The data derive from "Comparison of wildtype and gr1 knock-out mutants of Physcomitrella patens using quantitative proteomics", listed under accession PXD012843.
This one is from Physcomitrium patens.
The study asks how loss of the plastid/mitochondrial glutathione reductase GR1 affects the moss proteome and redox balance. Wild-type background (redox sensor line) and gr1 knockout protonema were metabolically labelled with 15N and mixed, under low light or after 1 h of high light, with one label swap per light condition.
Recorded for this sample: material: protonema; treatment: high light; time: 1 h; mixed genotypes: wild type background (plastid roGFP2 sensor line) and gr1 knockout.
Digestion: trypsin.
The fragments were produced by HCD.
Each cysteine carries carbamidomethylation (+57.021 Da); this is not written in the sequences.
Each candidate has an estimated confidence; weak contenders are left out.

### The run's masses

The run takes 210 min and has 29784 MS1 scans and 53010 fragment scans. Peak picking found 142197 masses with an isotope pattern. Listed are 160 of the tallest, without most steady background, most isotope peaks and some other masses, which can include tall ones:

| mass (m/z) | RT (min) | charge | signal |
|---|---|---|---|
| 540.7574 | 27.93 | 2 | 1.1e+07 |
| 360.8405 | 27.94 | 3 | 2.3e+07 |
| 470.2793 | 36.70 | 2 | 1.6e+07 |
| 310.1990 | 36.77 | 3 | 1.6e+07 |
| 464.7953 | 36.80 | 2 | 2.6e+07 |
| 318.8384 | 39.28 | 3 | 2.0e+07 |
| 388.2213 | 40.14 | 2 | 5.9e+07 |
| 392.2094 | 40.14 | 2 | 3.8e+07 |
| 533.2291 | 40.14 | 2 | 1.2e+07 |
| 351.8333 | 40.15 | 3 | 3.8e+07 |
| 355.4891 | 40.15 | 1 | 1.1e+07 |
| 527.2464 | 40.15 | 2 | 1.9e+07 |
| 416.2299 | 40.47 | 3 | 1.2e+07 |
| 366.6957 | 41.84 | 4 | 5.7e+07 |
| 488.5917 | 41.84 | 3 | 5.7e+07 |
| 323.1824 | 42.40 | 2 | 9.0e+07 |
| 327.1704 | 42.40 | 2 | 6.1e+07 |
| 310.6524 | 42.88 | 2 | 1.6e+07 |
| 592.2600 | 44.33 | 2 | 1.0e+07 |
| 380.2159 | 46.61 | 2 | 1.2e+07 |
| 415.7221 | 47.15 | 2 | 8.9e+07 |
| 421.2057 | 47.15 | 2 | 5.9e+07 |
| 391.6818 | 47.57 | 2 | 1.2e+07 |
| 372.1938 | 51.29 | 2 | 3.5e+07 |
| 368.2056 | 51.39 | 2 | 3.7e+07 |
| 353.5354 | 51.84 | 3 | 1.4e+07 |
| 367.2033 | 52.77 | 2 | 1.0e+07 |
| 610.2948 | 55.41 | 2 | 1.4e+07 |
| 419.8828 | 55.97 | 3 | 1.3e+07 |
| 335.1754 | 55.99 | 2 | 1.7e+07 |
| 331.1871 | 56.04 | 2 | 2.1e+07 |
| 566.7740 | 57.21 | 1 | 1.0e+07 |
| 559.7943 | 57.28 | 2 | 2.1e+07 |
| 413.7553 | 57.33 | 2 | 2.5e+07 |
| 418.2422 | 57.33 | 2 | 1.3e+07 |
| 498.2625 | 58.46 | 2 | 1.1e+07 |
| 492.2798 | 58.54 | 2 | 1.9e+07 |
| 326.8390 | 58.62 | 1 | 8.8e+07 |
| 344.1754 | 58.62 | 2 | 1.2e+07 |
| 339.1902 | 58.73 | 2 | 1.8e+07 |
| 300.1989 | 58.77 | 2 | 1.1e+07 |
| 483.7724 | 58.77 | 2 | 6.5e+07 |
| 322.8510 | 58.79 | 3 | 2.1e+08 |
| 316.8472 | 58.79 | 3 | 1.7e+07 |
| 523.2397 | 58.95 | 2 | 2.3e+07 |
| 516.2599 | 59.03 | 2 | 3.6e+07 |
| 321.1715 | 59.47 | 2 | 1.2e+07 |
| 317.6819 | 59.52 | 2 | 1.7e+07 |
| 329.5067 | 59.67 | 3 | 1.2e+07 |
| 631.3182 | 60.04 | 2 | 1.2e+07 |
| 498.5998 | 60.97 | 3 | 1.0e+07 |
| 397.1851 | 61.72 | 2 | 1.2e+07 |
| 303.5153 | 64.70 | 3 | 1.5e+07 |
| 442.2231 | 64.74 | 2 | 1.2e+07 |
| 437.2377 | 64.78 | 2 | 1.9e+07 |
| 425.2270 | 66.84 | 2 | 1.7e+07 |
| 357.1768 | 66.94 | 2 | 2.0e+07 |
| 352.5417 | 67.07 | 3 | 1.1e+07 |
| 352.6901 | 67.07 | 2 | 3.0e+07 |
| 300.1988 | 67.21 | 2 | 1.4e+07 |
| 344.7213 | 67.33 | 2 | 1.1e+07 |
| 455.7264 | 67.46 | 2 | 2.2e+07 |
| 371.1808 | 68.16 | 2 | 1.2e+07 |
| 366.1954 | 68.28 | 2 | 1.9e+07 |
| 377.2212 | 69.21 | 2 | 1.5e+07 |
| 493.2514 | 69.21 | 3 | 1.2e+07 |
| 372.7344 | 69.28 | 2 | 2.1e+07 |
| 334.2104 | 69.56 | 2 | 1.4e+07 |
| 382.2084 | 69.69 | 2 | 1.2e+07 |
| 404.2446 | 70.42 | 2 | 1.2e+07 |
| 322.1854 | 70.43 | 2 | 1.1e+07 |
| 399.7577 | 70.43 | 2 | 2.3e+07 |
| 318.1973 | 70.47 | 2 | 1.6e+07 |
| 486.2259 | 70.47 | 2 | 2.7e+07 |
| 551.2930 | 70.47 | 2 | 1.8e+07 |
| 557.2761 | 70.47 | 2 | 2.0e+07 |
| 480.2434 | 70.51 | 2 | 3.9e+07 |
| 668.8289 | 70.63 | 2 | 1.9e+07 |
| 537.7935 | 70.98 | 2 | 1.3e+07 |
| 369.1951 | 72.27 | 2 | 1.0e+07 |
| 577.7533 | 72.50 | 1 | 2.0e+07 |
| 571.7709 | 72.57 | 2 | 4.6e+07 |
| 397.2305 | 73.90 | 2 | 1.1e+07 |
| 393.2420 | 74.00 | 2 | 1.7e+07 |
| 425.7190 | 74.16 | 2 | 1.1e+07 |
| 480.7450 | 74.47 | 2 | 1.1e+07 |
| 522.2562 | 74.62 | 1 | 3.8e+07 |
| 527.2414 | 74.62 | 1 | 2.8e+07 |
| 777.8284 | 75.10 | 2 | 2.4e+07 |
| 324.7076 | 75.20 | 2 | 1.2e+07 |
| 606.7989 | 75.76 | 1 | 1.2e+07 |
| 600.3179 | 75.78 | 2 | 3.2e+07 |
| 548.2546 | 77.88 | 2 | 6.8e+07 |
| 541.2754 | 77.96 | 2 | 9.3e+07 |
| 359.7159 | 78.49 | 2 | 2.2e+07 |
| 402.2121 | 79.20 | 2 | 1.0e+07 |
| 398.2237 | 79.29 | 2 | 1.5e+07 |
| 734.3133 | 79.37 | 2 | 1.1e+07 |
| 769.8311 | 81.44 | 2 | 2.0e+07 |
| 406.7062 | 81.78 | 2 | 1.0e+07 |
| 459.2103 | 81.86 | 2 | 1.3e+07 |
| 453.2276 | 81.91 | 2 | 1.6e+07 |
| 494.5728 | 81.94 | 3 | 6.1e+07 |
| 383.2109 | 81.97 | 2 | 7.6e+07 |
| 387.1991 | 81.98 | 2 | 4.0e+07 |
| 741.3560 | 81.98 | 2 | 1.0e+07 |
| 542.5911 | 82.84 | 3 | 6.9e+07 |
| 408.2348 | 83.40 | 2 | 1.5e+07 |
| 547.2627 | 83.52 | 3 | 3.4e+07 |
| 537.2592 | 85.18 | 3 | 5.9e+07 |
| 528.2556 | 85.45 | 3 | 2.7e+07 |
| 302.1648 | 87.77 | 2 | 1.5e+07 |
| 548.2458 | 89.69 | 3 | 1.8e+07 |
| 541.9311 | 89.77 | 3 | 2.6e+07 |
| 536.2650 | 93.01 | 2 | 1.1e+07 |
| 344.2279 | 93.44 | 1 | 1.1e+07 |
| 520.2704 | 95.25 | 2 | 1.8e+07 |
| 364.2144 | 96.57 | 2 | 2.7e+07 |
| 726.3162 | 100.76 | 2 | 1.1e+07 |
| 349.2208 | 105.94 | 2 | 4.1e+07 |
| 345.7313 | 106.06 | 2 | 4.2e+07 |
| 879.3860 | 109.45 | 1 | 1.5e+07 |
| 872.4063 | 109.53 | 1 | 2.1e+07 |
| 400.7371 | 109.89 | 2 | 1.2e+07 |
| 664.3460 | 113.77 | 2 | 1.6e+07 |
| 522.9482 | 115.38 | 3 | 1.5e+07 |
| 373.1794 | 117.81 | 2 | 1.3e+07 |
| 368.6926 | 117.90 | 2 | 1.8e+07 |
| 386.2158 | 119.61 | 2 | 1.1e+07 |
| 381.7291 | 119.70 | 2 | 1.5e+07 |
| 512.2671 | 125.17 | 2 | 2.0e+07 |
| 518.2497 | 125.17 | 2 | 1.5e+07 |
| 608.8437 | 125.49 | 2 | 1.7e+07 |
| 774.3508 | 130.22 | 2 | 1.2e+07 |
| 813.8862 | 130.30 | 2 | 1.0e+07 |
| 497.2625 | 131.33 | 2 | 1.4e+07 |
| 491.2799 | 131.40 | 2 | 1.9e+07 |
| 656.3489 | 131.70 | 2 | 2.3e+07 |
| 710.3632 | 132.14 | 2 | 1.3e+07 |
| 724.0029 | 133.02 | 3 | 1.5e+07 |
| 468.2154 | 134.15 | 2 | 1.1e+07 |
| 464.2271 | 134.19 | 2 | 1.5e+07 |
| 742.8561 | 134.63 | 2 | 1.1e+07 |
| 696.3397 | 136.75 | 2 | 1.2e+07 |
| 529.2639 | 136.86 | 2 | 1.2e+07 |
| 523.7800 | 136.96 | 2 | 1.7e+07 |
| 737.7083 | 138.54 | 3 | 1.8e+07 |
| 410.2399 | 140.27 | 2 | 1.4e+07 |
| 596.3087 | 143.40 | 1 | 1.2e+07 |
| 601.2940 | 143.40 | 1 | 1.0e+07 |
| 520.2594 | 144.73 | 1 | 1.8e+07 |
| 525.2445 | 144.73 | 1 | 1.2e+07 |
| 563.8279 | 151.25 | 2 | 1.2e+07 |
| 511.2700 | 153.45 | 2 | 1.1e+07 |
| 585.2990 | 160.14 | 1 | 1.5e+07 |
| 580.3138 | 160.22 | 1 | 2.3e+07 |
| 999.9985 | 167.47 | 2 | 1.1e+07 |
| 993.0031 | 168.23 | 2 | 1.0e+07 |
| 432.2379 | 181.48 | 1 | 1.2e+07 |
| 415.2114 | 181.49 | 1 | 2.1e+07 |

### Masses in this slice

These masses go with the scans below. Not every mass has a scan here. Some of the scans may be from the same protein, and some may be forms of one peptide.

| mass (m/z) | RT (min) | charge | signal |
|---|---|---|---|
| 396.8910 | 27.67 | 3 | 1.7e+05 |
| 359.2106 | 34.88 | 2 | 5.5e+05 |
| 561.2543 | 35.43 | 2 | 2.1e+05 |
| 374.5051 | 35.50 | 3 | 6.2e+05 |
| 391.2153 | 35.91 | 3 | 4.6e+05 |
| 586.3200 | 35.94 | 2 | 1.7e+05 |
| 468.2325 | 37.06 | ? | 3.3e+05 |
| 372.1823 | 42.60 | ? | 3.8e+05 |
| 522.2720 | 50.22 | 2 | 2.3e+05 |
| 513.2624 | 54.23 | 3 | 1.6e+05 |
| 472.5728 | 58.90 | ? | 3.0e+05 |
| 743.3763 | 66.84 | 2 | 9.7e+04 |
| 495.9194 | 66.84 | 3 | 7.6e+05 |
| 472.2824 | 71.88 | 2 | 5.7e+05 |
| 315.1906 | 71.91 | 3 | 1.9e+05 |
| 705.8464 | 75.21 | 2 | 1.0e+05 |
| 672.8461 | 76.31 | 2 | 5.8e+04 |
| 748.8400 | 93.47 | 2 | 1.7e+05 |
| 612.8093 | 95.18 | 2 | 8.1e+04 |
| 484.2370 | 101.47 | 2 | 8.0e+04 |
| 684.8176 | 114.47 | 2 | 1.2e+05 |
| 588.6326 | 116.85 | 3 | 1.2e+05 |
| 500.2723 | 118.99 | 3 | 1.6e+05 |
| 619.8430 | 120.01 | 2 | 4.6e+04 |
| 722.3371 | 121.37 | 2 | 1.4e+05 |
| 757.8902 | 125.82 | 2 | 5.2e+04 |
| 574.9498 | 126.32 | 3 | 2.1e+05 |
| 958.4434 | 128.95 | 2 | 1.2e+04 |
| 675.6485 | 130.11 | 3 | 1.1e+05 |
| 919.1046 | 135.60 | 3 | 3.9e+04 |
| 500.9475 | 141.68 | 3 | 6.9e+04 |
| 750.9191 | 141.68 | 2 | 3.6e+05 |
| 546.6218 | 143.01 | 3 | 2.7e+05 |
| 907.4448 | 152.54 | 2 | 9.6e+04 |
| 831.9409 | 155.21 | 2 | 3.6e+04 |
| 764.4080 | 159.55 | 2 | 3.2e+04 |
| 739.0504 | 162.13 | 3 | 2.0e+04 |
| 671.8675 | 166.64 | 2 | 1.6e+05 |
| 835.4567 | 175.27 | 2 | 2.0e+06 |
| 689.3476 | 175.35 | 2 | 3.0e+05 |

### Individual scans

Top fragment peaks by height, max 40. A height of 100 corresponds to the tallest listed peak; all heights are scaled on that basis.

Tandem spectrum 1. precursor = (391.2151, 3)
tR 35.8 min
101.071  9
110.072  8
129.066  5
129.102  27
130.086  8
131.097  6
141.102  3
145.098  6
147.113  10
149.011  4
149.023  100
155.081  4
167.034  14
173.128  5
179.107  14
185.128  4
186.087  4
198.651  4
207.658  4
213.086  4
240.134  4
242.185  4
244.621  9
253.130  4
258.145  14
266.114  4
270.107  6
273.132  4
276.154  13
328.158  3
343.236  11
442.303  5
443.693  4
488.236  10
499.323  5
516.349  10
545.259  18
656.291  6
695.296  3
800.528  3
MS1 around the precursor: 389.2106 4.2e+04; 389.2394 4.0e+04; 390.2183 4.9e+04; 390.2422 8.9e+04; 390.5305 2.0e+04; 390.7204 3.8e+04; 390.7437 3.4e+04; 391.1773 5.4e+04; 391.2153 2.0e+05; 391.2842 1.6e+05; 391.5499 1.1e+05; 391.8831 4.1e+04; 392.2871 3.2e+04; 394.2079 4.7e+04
Explained peaks: y1 = 147.11 | y2 = 276.15 | y4 = 488.24 | y4++ = 244.62 | y5 = 545.26 | y5++ = 273.13 | b2 = 242.19 | b3 = 343.24 | b4 = 442.30 | b5 = 499.32 | y1-H2O = 129.10 | y1-NH3 = 130.09 | y2-H2O = 258.15 | y6-NH3 = 656.29 | y6-H2O++ = 328.16 | internal-GPD = 270.11 | immonium Q = 101.07
Interpretation: KITVGQGPDEK
How sure: 99%
Alternatives: none found

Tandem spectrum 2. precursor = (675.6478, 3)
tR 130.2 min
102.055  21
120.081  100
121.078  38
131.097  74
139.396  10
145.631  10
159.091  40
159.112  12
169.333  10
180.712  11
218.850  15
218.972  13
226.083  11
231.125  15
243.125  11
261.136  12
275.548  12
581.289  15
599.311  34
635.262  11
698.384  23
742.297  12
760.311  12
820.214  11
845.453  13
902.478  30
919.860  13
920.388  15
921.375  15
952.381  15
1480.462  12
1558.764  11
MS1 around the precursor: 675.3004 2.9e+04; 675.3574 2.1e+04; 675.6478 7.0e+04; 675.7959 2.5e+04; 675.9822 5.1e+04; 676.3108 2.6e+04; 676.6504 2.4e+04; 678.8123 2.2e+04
Explained peaks: y5 = 599.31 | y6 = 698.38 | y7 = 845.45 | y8 = 902.48 | b7 = 760.31 | b7-H2O = 742.30 | immonium E = 102.06 | immonium F = 120.08
Interpretation: IPM[+15.9949]DEASFSEGFVTDHVK
How sure: 90%
Alternatives: none found

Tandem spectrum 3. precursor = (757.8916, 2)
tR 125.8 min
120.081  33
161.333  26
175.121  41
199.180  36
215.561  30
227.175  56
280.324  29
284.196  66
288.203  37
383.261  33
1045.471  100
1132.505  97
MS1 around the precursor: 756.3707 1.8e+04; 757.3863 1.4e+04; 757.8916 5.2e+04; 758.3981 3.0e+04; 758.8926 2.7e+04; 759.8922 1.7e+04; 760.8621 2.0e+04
Explained peaks: y1 = 175.12 | y2 = 288.20 | y9 = 1045.47 | y10 = 1132.51 | b2 = 227.18 | b3 = 284.20 | b4 = 383.26 | a2 = 199.18
Interpretation: LLGVSPDASEEEIR
How sure: 90%
Alternatives: none found

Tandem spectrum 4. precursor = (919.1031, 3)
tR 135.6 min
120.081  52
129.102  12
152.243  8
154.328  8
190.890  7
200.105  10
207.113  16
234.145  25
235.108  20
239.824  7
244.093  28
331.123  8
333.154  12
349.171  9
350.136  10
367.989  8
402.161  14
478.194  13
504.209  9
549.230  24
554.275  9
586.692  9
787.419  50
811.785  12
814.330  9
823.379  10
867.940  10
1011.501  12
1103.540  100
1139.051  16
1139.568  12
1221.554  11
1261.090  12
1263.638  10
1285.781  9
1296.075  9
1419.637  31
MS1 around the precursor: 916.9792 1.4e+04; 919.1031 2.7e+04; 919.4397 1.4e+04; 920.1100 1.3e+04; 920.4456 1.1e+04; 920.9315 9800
Explained peaks: y2 = 234.15 | y3 = 349.17 | y7 = 787.42 | y15++ = 867.94 | y18++ = 1011.50 | y20++ = 1103.54 | y21++ = 1139.05 | b2 = 235.11 | b3 = 350.14 | b4 = 478.19 | b5 = 549.23 | b23++ = 1261.09 | y1-H2O = 129.10 | b24-NH3++ = 1296.08 | a2 = 207.11 | internal-QA = 200.11 | internal-DQ = 244.09 | internal-SDQ = 331.12 | internal-SDQA = 402.16 | immonium F = 120.08
Interpretation: FSDQAPSASEPTRPYFADPELVDSK via the M+1 peak
How sure: 90%
Alternatives: none found

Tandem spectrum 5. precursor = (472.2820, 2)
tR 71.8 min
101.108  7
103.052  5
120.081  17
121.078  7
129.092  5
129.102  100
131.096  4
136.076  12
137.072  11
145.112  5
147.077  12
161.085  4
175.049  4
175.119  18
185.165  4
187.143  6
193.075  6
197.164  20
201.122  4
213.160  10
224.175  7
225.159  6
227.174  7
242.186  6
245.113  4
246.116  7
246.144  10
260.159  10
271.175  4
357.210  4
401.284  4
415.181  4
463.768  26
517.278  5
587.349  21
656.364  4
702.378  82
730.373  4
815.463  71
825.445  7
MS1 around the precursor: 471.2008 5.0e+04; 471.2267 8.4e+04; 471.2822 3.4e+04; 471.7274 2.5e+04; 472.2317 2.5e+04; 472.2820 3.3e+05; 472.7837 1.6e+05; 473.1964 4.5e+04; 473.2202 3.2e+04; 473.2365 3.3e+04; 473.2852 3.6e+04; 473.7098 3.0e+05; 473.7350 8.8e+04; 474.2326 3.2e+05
Explained peaks: y1 = 175.12 | y3 = 401.28 | y5 = 587.35 | y6 = 702.38 | y7 = 815.46 | b2 = 242.19 | b3 = 357.21 | b6 = 656.36 | y2-NH3 = 271.18 | b2-H2O = 224.18 | b2-NH3 = 225.16 | a1 = 101.11 | p-NH3++ = 463.77 | internal-IL = 227.17 | internal-LDDA = 415.18
Interpretation: KLDDAILR
How sure: 95%
Alternatives: none found

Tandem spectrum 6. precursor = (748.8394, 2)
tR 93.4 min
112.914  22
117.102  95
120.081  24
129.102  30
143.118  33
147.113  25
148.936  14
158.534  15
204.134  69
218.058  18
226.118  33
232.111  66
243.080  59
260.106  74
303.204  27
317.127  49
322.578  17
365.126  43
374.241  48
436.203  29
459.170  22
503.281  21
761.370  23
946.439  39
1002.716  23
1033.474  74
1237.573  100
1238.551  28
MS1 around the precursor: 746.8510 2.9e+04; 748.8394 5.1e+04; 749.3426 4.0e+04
Explained peaks: y1 = 147.11 | y2 = 204.13 | y3 = 303.20 | y4 = 374.24 | y5 = 503.28 | y7 = 761.37 | y9 = 946.44 | y10 = 1033.47 | y12 = 1237.57 | b2 = 260.11 | b3 = 317.13 | y1-H2O = 129.10 | a2 = 232.11 | internal-CG = 218.06 | internal-CGF = 365.13 | internal-AEEE = 459.17 | immonium F = 120.08
Interpretation: VCGFSNAEEEAVGK
How sure: 99%
Alternatives: none found

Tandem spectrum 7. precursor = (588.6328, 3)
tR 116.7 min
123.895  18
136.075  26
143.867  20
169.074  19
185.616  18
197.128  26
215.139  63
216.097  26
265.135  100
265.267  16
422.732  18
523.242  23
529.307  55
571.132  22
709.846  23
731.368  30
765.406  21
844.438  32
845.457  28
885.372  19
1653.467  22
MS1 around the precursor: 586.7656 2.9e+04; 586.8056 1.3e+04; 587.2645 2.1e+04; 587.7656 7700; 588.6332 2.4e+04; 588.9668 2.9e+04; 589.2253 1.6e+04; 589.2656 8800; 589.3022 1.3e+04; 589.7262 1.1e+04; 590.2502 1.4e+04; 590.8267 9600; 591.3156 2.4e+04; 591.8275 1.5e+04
Explained peaks: y4 = 529.31 | y6 = 731.37 | y7 = 844.44 | y7++ = 422.73 | a2 = 215.14 | immonium Y = 136.08
Interpretation: ELSQAYEVLSDPEKR
How sure: 40%
Alternatives: EISQAYEVLSDPEKR - 20%
Mass alone cannot separate the I and L versions.

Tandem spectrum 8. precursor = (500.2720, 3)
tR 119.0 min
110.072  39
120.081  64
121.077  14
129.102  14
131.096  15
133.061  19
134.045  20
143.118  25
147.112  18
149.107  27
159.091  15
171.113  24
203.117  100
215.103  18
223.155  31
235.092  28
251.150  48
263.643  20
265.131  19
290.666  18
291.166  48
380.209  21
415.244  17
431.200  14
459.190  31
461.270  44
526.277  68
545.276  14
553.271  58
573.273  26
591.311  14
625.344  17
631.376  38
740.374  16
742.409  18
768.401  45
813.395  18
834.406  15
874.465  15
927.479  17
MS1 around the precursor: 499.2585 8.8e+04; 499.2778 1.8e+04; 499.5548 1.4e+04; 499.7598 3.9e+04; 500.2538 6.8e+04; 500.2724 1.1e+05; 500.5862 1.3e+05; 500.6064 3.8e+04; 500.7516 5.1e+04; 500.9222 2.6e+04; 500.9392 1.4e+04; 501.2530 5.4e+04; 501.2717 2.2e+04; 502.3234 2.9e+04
Explained peaks: y1 = 147.11 | y3 = 291.17 | y5 = 461.27 | y7 = 631.38 | y9 = 874.47 | b2 = 251.15 | b4 = 526.28 | b4++ = 263.64 | b5 = 625.34 | b6 = 740.37 | y1-H2O = 129.10 | y8-NH3 = 742.41 | b3-H2O = 380.21 | a2 = 223.16 | internal-GL-CO = 143.12 | internal-GL = 171.11 | internal-VD = 215.10 | immonium H = 110.07 | immonium F = 120.08
Interpretation: HIFQVDQGLGIGSK
How sure: 99%
Alternatives: none found

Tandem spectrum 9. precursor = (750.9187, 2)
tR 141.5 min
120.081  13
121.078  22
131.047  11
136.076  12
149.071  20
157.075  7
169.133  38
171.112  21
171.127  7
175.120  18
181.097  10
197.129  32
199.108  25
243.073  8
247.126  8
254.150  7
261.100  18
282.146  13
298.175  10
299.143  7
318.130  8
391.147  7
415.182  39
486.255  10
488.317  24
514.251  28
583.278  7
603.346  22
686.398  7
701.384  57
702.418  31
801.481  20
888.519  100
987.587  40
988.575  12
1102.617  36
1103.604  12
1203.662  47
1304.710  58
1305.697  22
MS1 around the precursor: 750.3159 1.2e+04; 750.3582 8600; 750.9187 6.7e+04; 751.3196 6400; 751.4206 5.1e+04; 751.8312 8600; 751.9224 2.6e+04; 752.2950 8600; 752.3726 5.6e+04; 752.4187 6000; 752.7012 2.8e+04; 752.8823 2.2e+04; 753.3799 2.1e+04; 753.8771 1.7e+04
Explained peaks: y1 = 175.12 | y4 = 488.32 | y5 = 603.35 | y6 = 702.42 | y7 = 801.48 | y8 = 888.52 | y9 = 987.59 | y10 = 1102.62 | y11 = 1203.66 | y12 = 1304.71 | y13++ = 701.38 | b2 = 197.13 | b3 = 298.18 | b5 = 514.25 | a2 = 169.13 | a5 = 486.26 | internal-PT-CO = 171.11 | internal-PT-H2O = 181.10 | internal-PT = 199.11 | internal-TTD = 318.13 | internal-PTTD = 415.18
Interpretation: VPTTDVSVVDLTVR
How sure: 99%
Alternatives: none found

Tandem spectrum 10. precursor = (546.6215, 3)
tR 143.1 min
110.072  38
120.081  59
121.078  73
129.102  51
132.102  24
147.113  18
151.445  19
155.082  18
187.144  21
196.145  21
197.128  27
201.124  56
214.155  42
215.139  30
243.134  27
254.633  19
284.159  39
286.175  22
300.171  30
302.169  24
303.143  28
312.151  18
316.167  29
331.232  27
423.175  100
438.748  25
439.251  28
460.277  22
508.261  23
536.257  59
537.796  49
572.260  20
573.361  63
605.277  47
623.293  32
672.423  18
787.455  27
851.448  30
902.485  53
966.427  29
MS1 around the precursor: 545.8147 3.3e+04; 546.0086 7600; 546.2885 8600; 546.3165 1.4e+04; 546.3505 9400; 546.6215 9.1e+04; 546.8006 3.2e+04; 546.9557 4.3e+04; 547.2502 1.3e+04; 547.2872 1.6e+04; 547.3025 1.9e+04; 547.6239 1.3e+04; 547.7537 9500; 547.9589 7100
Explained peaks: y1 = 147.11 | y3 = 331.23 | y4 = 460.28 | y5 = 573.36 | y6 = 672.42 | y7 = 787.46 | y8 = 902.49 | b4 = 423.18 | b5 = 536.26 | b6 = 623.29 | b6++ = 312.15 | b9 = 966.43 | y1-H2O = 129.10 | y2-NH3 = 201.12 | b6-H2O = 605.28 | b6-H2O++ = 303.14 | a5 = 508.26 | internal-IE-CO = 215.14 | internal-IE = 243.13 | immonium H = 110.07
Interpretation: HNGNISLDDVIEIAK
How sure: 99%
Alternatives: none found

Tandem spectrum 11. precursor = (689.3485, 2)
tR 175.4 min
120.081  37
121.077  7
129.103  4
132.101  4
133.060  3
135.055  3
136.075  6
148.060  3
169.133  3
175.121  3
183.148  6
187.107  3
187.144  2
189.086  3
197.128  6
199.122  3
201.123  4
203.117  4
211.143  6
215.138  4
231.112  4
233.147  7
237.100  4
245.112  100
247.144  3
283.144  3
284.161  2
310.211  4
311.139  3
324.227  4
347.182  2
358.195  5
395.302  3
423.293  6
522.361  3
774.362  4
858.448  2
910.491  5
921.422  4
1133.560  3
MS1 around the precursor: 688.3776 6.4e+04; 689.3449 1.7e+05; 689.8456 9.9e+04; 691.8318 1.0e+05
Explained peaks: none made
Interpretation: not identified

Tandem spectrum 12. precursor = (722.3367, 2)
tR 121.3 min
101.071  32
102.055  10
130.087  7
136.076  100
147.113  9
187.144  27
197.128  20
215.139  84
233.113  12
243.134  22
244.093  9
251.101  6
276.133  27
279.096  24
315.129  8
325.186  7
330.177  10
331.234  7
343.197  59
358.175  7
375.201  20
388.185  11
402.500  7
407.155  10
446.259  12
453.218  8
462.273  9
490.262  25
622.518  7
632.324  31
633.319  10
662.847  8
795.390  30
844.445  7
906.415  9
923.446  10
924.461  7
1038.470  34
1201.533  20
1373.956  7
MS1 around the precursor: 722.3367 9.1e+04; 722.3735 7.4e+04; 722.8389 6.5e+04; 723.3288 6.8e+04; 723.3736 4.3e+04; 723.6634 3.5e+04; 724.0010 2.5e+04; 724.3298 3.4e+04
Explained peaks: y1 = 147.11 | y3 = 331.23 | y4 = 446.26 | y6 = 632.32 | y7 = 795.39 | y8 = 923.45 | y9 = 1038.47 | y10 = 1201.53 | b2 = 243.13 | y1-NH3 = 130.09 | y8-NH3 = 906.42 | y8-H2O++ = 453.22 | b3-H2O = 388.19 | a1 = 102.06 | a2 = 215.14 | internal-DQ = 244.09 | internal-YD-CO = 251.10 | internal-YD = 279.10 | internal-YDQ = 407.16 | immonium Q = 101.07 | immonium Y = 136.08
Interpretation: ELYDQYGEDALK
How sure: 80%
Alternatives: EIYDQYGEDALK - 15%
Mass alone cannot separate the I and L versions.

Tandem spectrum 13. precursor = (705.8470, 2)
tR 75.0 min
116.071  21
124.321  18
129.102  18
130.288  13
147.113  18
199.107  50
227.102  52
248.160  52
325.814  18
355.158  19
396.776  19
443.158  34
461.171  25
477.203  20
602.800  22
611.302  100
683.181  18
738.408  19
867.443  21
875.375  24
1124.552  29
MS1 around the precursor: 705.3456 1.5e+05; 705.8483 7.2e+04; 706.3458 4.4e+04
Explained peaks: y1 = 147.11 | y2 = 248.16 | y6 = 738.41 | y7 = 867.44 | y9 = 1124.55 | y10++ = 611.30 | y1-H2O = 129.10 | y10-NH3++ = 602.80 | internal-TP = 199.11 | internal-PE = 227.10
Interpretation: STPEQEEYVVTK via the M+1 peak
How sure: 99%
Alternatives: none found

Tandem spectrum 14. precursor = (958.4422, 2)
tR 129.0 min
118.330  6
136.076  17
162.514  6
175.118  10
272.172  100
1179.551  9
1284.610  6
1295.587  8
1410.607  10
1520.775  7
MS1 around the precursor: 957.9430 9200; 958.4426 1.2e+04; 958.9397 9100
Explained peaks: y1 = 175.12 | y2 = 272.17 | y10 = 1179.55 | immonium Y = 136.08
Interpretation: VGYSVDDGQETTYLDPR via the M+1 peak
How sure: 60%
Alternatives: none found

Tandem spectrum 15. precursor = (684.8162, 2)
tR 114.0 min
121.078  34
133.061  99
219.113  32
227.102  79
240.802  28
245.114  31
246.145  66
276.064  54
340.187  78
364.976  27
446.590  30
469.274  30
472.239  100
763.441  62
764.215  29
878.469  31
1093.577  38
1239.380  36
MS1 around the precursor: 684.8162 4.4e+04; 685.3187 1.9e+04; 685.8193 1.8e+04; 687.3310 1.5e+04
Explained peaks: y7 = 763.44 | y8 = 878.47 | y10 = 1093.58 | b2 = 276.06
Interpretation: DCNTDTGAIFVR
How sure: 90%
Alternatives: none found

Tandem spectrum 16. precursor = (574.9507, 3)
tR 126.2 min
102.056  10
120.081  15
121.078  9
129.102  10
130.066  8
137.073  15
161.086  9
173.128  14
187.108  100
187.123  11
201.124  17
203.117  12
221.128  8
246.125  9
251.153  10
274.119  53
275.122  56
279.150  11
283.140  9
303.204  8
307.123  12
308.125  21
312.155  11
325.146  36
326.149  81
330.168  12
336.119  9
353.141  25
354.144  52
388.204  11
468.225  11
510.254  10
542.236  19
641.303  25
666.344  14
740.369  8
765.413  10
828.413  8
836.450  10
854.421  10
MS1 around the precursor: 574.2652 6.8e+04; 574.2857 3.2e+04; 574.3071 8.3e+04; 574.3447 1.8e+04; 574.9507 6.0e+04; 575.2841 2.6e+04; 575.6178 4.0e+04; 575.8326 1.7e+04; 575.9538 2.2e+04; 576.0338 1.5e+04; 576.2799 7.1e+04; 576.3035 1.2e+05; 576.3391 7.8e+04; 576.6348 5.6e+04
Explained peaks: y4 = 510.25 | y6 = 666.34 | y8 = 854.42 | b5 = 542.24 | b6 = 641.30 | b7 = 740.37 | y1-H2O = 129.10 | immonium E = 102.06 | immonium F = 120.08
Interpretation: HGAEFVVESTGVFTDK
How sure: 90%
Alternatives: none found

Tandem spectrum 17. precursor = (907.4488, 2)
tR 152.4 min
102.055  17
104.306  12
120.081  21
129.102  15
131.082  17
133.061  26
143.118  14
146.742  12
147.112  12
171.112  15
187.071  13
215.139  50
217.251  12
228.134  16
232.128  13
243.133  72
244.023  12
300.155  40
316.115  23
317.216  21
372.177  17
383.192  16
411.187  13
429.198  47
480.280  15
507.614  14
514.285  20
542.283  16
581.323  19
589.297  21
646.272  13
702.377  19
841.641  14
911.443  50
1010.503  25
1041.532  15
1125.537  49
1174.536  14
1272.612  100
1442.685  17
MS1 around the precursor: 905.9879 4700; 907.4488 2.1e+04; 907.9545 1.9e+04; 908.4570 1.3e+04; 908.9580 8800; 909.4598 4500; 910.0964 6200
Explained peaks: y1 = 147.11 | y3 = 317.22 | y4 = 480.28 | y5 = 581.32 | y8 = 911.44 | y9 = 1010.50 | y10 = 1125.54 | y11 = 1272.61 | b2 = 243.13 | b3 = 372.18 | b4 = 429.20 | b5 = 542.28 | y1-H2O = 129.10 | b4-H2O = 411.19 | a2 = 215.14 | a5 = 514.29 | internal-GI-CO = 143.12 | internal-GI = 171.11 | internal-EG = 187.07 | internal-EGI = 300.16 | internal-EEG = 316.12 | immonium E = 102.06 | immonium F = 120.08
Interpretation: IEEGIFDVSNETYGIK
How sure: 99%
Alternatives: none found

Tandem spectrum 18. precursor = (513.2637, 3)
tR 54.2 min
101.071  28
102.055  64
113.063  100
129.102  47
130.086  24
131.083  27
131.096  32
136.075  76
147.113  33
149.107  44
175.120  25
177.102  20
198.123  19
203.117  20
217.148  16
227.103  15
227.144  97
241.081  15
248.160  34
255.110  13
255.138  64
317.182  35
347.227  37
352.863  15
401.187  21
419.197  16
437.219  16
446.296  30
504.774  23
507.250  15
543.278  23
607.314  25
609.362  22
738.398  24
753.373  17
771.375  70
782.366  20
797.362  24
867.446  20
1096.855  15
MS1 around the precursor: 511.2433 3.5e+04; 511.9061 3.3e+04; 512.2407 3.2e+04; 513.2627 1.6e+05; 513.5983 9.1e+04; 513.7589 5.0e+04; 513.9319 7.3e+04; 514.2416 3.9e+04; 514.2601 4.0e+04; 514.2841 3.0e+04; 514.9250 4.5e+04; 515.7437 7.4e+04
Explained peaks: y1 = 147.11 | y2 = 248.16 | y3 = 347.23 | y4 = 446.30 | y5 = 609.36 | y6 = 738.40 | y7 = 867.45 | b3 = 317.18 | b5 = 543.28 | y1-H2O = 129.10 | y1-NH3 = 130.09 | b2-H2O = 198.12 | b7-H2O = 782.37 | immonium Q = 101.07 | immonium E = 102.06 | immonium Y = 136.08
Interpretation: KSTPEQEEYVVTK
How sure: 99%
Alternatives: none found

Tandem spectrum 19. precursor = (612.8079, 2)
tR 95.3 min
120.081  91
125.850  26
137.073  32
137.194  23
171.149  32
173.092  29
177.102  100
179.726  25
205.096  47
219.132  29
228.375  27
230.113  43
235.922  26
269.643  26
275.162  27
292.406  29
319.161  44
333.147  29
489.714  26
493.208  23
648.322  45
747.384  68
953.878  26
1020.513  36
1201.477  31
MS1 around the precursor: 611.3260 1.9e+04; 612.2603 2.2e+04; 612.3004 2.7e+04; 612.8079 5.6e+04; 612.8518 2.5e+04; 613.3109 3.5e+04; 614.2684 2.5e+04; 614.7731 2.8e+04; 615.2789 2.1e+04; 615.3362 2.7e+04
Explained peaks: y3 = 319.16 | y6 = 648.32 | y7 = 747.38 | y10 = 1020.51 | b2 = 205.10 | a2 = 177.10 | immonium F = 120.08
Interpretation: GFSSVVVTEDGK
How sure: 90%
Alternatives: none found

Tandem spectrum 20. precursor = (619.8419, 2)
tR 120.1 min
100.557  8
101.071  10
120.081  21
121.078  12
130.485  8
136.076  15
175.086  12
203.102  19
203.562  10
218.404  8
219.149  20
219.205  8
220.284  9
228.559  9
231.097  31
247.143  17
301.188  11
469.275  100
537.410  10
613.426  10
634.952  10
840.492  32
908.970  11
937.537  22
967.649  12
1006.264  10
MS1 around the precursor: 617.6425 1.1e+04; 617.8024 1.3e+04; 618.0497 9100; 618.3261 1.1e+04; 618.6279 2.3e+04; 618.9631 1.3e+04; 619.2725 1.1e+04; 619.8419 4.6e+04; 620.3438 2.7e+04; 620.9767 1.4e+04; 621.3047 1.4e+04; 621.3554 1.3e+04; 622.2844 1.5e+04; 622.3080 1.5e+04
Explained peaks: y8 = 840.49 | y9 = 937.54 | y9++ = 469.28 | b2 = 231.10 | a2 = 203.10
Interpretation: TEAPPLEVGIGR
How sure: 90%
Alternatives: none found

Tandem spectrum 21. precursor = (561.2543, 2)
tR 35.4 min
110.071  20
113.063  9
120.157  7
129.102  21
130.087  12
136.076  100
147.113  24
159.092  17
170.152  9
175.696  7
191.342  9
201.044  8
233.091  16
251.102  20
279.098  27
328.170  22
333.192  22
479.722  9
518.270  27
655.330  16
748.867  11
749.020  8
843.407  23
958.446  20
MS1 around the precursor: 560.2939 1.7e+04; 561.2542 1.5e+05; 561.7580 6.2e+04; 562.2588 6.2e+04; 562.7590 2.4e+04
Explained peaks: y1 = 147.11 | y2 = 333.19 | y4 = 518.27 | y5 = 655.33 | y5++ = 328.17 | y7 = 843.41 | y8 = 958.45 | y8++ = 479.72 | b2 = 279.10 | y1-H2O = 129.10 | y1-NH3 = 130.09 | a2 = 251.10 | immonium H = 110.07 | immonium Y = 136.08 | immonium W = 159.09
Interpretation: YDSTHGQWK
How sure: 99%
Alternatives: none found

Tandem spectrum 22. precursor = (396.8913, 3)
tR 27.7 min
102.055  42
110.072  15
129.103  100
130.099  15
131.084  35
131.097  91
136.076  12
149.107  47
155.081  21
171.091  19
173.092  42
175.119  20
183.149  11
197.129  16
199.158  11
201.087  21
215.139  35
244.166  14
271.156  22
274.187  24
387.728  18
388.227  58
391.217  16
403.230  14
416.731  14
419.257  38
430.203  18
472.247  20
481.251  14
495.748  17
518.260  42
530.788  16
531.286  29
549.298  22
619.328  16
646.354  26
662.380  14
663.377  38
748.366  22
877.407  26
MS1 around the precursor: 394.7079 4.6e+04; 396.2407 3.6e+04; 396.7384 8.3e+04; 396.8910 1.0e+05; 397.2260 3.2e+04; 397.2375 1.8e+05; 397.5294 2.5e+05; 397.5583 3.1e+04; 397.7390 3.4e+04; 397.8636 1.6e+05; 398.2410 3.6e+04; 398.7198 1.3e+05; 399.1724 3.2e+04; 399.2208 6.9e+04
Explained peaks: y1 = 175.12 | y2 = 274.19 | y3 = 403.23 | y4 = 518.26 | y5 = 646.35 | y7++ = 416.73 | y8++ = 481.25 | y9++ = 530.79 | y8-H2O++ = 472.25 | p-NH3+++ = 391.22 | immonium E = 102.06
Interpretation: KVESVKDEVR
How sure: 99%
Alternatives: none found

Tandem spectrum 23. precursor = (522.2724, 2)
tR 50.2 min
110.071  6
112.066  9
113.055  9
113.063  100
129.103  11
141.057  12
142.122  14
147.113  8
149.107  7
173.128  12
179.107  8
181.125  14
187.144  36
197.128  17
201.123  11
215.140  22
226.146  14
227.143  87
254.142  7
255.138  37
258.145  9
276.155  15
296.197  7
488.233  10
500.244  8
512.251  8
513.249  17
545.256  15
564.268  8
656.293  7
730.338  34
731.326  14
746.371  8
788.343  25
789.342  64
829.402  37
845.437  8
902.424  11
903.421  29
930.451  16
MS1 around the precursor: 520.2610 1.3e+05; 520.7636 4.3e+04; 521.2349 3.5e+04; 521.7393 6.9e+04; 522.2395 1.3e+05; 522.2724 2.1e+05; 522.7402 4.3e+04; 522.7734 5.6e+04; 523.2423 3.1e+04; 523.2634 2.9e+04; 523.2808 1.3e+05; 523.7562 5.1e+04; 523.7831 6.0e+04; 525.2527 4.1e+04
Relative to scan 1, this peptide measures about 128.09 Da lighter. The peaks in common include that scan's y1, y2, y4 and y5. Shifted by that mass: that scan's b3 to 215.14 (b2 here).
Explained peaks: y1 = 147.11 | y2 = 276.16 | y4 = 488.23 | y5 = 545.26 | y7 = 730.34 | y8 = 829.40 | y9 = 930.45 | b2 = 215.14 | y1-H2O = 129.10 | y2-H2O = 258.15 | y6-NH3 = 656.29 | b2-H2O = 197.13 | b3-H2O = 296.20 | a2 = 187.14
Interpretation: ITVGQGPDEK
How sure: 99%
Alternatives: none found

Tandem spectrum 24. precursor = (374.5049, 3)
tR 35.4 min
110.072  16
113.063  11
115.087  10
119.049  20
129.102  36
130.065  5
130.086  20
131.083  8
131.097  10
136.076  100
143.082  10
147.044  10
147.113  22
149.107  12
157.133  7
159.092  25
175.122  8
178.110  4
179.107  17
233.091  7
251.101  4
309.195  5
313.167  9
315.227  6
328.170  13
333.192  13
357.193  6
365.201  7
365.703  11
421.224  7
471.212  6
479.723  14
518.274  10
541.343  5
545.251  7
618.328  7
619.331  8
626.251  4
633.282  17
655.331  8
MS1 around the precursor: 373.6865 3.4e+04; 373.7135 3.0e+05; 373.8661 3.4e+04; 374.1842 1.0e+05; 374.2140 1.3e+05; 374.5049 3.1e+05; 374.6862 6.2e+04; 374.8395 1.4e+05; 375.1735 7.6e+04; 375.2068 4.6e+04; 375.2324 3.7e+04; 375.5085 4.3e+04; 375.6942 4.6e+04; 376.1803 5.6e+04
Same neutral mass as scan 21, in a different charge state and at about the same time. Shared peaks include that scan's y1, y2, y4, y5, y5++ and y8++.
Explained peaks: y1 = 147.11 | y2 = 333.19 | y4 = 518.27 | y5 = 655.33 | y5++ = 328.17 | y8++ = 479.72 | y1-H2O = 129.10 | y1-NH3 = 130.09 | y8-NH3++ = 471.21 | a2 = 251.10 | immonium H = 110.07 | immonium Y = 136.08 | immonium W = 159.09
Interpretation: YDSTHGQWK
How sure: 99%
Alternatives: none found

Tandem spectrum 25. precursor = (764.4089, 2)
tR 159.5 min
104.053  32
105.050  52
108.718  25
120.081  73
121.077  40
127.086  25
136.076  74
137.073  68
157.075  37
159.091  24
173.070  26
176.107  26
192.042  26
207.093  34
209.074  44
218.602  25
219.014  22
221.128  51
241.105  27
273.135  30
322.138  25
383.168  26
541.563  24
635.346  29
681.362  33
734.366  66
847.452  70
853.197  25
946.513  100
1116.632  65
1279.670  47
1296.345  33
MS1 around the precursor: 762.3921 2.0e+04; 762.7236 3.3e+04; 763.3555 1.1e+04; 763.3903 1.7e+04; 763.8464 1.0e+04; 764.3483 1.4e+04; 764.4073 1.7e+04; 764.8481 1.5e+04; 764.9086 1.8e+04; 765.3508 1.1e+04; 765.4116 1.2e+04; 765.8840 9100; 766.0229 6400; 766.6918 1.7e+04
Explained peaks: y6 = 734.37 | y7 = 847.45 | y8 = 946.51 | y10 = 1116.63 | y11 = 1279.67 | b6 = 681.36 | a2 = 221.13 | internal-TYG = 322.14 | immonium F = 120.08 | immonium Y = 136.08
Interpretation: FTYGLVLEEVTTR
How sure: 90%
Alternatives: none found

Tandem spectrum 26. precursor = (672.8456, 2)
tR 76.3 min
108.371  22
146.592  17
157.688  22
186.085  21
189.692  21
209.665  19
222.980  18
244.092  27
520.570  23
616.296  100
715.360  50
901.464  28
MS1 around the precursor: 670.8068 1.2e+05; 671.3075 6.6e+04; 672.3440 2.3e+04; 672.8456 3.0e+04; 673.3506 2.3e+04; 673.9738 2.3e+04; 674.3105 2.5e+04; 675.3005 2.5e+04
Explained peaks: y5 = 616.30 | y6 = 715.36 | y8 = 901.46 | internal-NA = 186.09 | internal-EN = 244.09
Interpretation: GSINASVVPENEK via the M+1 peak
How sure: 90%
Alternatives: none found

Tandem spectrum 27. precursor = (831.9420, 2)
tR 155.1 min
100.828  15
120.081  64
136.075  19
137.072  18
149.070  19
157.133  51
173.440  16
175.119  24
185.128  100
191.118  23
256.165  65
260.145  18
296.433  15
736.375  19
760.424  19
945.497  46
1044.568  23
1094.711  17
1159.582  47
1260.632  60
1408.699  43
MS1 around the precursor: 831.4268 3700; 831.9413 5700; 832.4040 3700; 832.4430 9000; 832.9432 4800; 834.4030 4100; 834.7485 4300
Explained peaks: y1 = 175.12 | y6 = 760.42 | y8 = 945.50 | y9 = 1044.57 | y10 = 1159.58 | y11 = 1260.63 | b2 = 185.13 | b3 = 256.17 | a2 = 157.13 | immonium F = 120.08
Interpretation: IAAFTDVNATEILER
How sure: 99%
Alternatives: none found

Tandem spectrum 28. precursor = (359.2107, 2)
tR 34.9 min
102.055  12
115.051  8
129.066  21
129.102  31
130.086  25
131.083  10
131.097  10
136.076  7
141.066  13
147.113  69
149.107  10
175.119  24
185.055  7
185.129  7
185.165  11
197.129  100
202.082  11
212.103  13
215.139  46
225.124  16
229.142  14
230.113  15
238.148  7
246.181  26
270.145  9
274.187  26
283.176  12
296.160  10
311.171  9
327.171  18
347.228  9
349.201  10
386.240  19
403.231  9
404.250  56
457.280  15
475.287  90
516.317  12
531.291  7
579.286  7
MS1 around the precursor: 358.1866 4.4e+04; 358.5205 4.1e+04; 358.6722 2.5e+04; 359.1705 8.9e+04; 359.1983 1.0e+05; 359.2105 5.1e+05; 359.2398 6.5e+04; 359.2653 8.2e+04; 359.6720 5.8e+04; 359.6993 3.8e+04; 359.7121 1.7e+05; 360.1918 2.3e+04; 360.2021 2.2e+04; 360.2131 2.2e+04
Explained peaks: y1 = 147.11 | y2 = 246.18 | y3 = 347.23 | y4 = 404.25 | y5 = 475.29 | y5++ = 238.15 | y1-H2O = 129.10 | y1-NH3 = 130.09 | y4-H2O = 386.24 | y5-H2O = 457.28 | y5-H2O++ = 229.14 | b2-H2O = 225.12 | b3-H2O = 296.16 | a1 = 102.06 | a2 = 215.14 | internal-AG = 129.07 | internal-LA = 185.13 | internal-AGT-H2O = 212.10 | internal-AGT = 230.11
Interpretation: ELAGTVK
How sure: 95%
Alternatives: none found

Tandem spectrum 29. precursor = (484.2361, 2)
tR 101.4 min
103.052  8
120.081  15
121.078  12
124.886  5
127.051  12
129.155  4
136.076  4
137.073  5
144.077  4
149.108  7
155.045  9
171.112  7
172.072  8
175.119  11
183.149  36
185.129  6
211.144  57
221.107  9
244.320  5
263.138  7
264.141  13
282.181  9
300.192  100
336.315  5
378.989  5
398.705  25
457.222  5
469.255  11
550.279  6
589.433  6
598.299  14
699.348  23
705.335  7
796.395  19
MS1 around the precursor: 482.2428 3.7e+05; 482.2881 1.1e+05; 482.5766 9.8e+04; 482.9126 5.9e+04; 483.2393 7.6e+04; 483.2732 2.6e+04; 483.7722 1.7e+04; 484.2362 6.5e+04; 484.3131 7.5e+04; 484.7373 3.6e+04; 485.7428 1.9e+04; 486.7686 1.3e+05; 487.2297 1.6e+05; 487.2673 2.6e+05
Explained peaks: y1 = 175.12 | y3 = 469.26 | y4 = 598.30 | y5 = 699.35 | y6 = 796.40 | y6++ = 398.71 | b2 = 172.07 | b2-NH3 = 155.05 | a2 = 144.08 | immonium F = 120.08
Interpretation: GNPTEFFR
How sure: 99%
Alternatives: none found

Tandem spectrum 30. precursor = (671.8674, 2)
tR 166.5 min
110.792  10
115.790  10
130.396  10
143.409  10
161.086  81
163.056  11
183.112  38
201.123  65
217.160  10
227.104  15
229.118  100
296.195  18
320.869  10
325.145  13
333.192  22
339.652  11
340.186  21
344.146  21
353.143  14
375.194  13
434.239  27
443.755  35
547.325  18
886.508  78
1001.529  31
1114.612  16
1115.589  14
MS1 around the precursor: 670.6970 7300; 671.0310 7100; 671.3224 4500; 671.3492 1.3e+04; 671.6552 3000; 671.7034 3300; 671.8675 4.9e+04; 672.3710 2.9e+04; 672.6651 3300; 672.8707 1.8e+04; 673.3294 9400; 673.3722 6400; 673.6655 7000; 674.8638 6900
Explained peaks: y2 = 333.19 | y3 = 434.24 | y4 = 547.33 | y7 = 886.51 | y7++ = 443.76 | y8 = 1001.53 | y9 = 1114.61 | b2 = 229.12 | a2 = 201.12 | internal-PE = 227.10 | internal-PEL = 340.19 | internal-DLD = 344.15
Interpretation: LDLDPELITWK
How sure: 99%
Alternatives: none found

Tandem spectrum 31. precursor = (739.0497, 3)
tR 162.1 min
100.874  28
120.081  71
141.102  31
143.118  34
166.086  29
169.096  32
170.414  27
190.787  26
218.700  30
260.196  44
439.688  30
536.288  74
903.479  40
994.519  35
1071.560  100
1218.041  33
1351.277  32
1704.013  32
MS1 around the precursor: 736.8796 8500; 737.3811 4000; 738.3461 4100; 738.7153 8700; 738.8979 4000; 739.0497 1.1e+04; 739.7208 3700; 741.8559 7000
Explained peaks: y2 = 260.20 | y9 = 903.48 | y11 = 1071.56 | y11++ = 536.29 | internal-PA-CO = 141.10 | internal-PA = 169.10 | immonium F = 120.08
Interpretation: GSPEVQVFEAVPAEGISAADLK via the M+1 peak
How sure: 60%
Alternatives: none found

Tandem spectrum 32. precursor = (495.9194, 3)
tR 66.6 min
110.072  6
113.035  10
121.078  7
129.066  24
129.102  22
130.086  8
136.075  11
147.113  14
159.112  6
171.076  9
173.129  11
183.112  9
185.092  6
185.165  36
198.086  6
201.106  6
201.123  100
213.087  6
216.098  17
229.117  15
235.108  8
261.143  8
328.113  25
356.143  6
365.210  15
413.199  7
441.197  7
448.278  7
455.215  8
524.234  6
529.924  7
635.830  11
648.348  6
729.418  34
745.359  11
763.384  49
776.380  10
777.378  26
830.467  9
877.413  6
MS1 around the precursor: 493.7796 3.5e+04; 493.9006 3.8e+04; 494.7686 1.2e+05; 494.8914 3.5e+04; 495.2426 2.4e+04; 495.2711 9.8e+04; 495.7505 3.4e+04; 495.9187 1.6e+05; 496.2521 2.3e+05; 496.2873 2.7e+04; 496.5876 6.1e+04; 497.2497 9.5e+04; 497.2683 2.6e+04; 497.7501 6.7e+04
Explained peaks: y1 = 147.11 | y6 = 729.42 | y6++ = 365.21 | y7 = 830.47 | y11++ = 635.83 | b2 = 216.10 | y1-H2O = 129.10 | y1-NH3 = 130.09 | b2-H2O = 198.09
Interpretation: TNPDDLTPEEVKK
How sure: 90%
Alternatives: none found

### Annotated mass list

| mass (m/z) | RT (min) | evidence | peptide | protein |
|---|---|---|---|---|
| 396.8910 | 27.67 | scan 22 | KVESVKDEVR | phenylalanine--tRNA ligase (A9TXE7) |
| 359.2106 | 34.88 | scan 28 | ELAGTVK | Uncharacterized protein (A9TPE0) |
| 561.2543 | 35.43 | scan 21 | YDSTHGQWK | Glyceraldehyde-3-phosphate dehydrogenase (A9RDK9) |
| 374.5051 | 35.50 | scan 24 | YDSTHGQWK | Glyceraldehyde-3-phosphate dehydrogenase (A9RDK9) |
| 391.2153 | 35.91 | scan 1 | KITVGQGPDEK | Formate--tetrahydrofolate ligase (A9TG75) |
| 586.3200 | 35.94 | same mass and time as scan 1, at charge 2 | KITVGQGPDEK | Formate--tetrahydrofolate ligase (A9TG75) |
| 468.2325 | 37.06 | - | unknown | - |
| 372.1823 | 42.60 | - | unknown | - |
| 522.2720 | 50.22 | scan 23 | ITVGQGPDEK | Formate--tetrahydrofolate ligase (A9TG75) |
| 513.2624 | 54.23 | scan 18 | KSTPEQEEYVVTK | Protein TIC 40, chloroplastic (A0A2K1KQ09) |
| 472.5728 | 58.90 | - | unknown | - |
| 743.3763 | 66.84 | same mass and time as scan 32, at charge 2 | TNPDDLTPEEVKK | Formate--tetrahydrofolate ligase (A9TG75) |
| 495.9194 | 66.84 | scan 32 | TNPDDLTPEEVKK | Formate--tetrahydrofolate ligase (A9TG75) |
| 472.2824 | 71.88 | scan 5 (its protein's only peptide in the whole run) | KLDDAILR | Reticulon-like protein (A9U1K8) (rests on one peptide) |
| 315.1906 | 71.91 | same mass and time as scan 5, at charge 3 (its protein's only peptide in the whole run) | KLDDAILR | Reticulon-like protein (A9U1K8) (rests on one peptide) |
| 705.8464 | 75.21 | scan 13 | STPEQEEYVVTK via the M+1 peak | Protein TIC 40, chloroplastic (A0A2K1KQ09) |
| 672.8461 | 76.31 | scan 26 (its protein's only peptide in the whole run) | GSINASVVPENEK via the M+1 peak | Agenet domain-containing protein (A0A7I4BYR5) (rests on one peptide) |
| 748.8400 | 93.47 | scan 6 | VCGFSNAEEEAVGK | DJ-1/PfpI domain-containing protein (A9RPR5) |
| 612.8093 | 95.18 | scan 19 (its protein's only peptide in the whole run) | GFSSVVVTEDGK | Inosine-5'-monophosphate dehydrogenase (A9TN21) (rests on one peptide) |
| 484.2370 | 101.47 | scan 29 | GNPTEFFR | Uncharacterized protein (A0A2K1KKS0) |
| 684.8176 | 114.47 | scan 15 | DCNTDTGAIFVR | Uncharacterized protein (A0A2K1KKS0) |
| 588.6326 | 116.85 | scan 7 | ELSQAYEVLSDPEKR (only a guess) | DnaJ-like protein (A0A2K1INS2), if the peptide is right |
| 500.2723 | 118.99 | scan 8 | HIFQVDQGLGIGSK | Uncharacterized protein (A0A2K1KKS0) |
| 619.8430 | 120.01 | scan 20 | TEAPPLEVGIGR | Uncharacterized protein (A9SL24) |
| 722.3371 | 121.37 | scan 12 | ELYDQYGEDALK (I or L uncertain) | DnaJ-like protein (A0A2K1INS2) |
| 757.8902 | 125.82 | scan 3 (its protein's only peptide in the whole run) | LLGVSPDASEEEIR | Uncharacterized protein (A9TGC1) (rests on one peptide) |
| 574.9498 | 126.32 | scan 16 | HGAEFVVESTGVFTDK | Glyceraldehyde-3-phosphate dehydrogenase (A9RDK9) |
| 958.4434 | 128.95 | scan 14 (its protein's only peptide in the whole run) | VGYSVDDGQETTYLDPR via the M+1 peak (uncertain) | Phosphoglycerate kinase (A0A2K1JZ44), if the peptide is right (rests on one peptide) |
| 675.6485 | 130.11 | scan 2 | IPM[+15.9949]DEASFSEGFVTDHVK | DJ-1/PfpI domain-containing protein (A9RPR5) |
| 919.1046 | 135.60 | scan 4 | FSDQAPSASEPTRPYFADPELVDSK via the M+1 peak | a variant or close relative of Protein TIC 40, chloroplastic (A0A2K1KQ09) |
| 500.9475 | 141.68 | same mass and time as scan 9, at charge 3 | VPTTDVSVVDLTVR | Glyceraldehyde-3-phosphate dehydrogenase (A9RDK9) |
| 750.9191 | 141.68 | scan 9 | VPTTDVSVVDLTVR | Glyceraldehyde-3-phosphate dehydrogenase (A9RDK9) |
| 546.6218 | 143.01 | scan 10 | HNGNISLDDVIEIAK | Uncharacterized protein (A9TPE0) |
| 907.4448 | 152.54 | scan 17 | IEEGIFDVSNETYGIK | Uncharacterized protein (A9SC62) |
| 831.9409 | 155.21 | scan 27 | IAAFTDVNATEILER | Protein TIC 40, chloroplastic (A0A2K1KQ09) |
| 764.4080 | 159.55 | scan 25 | FTYGLVLEEVTTR | Uncharacterized protein (A0A2K1KKS0) |
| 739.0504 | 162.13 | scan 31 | GSPEVQVFEAVPAEGISAADLK via the M+1 peak (uncertain) | phenylalanine--tRNA ligase (A9TXE7), if the peptide is right |
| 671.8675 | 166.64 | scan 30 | LDLDPELITWK | Formate--tetrahydrofolate ligase (A9TG75) |
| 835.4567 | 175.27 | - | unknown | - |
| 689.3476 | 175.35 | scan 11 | unknown | - |

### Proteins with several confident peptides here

- Scans 1, 23, 30 and 32: 4 peptides of Formate--tetrahydrofolate ligase (LOC112292359, A9TG75). These scans cover residues 203-215, 219-229 and 241-251 of its 633 residues.
- Scans 2 and 6: 2 peptides of DJ-1/PfpI domain-containing protein (LOC112288629, A9RPR5). These scans cover residues 59-76 and 163-176 of its 233 residues.
- Scans 4, 13, 18 and 27: 4 peptides of Protein TIC 40, chloroplastic (LOC112281830, A0A2K1KQ09) or of its close relatives.
- Scans 8, 15, 25 and 29: 4 peptides of Uncharacterized protein (LOC112282634, A0A2K1KKS0). These scans cover residues 601-613, 673-686, 793-800 and 824-835 of its 840 residues.
- Scans 9, 16, 21 and 24: 3 peptides of Glyceraldehyde-3-phosphate dehydrogenase (LOC112295454, A9RDK9). These scans cover residues 52-60, 95-110 and 239-252 of its 342 residues.
- Scans 10 and 28: 2 peptides of Uncharacterized protein (LOC112278276, A9TPE0). These scans cover residues 101-115 and 125-131 of its 166 residues.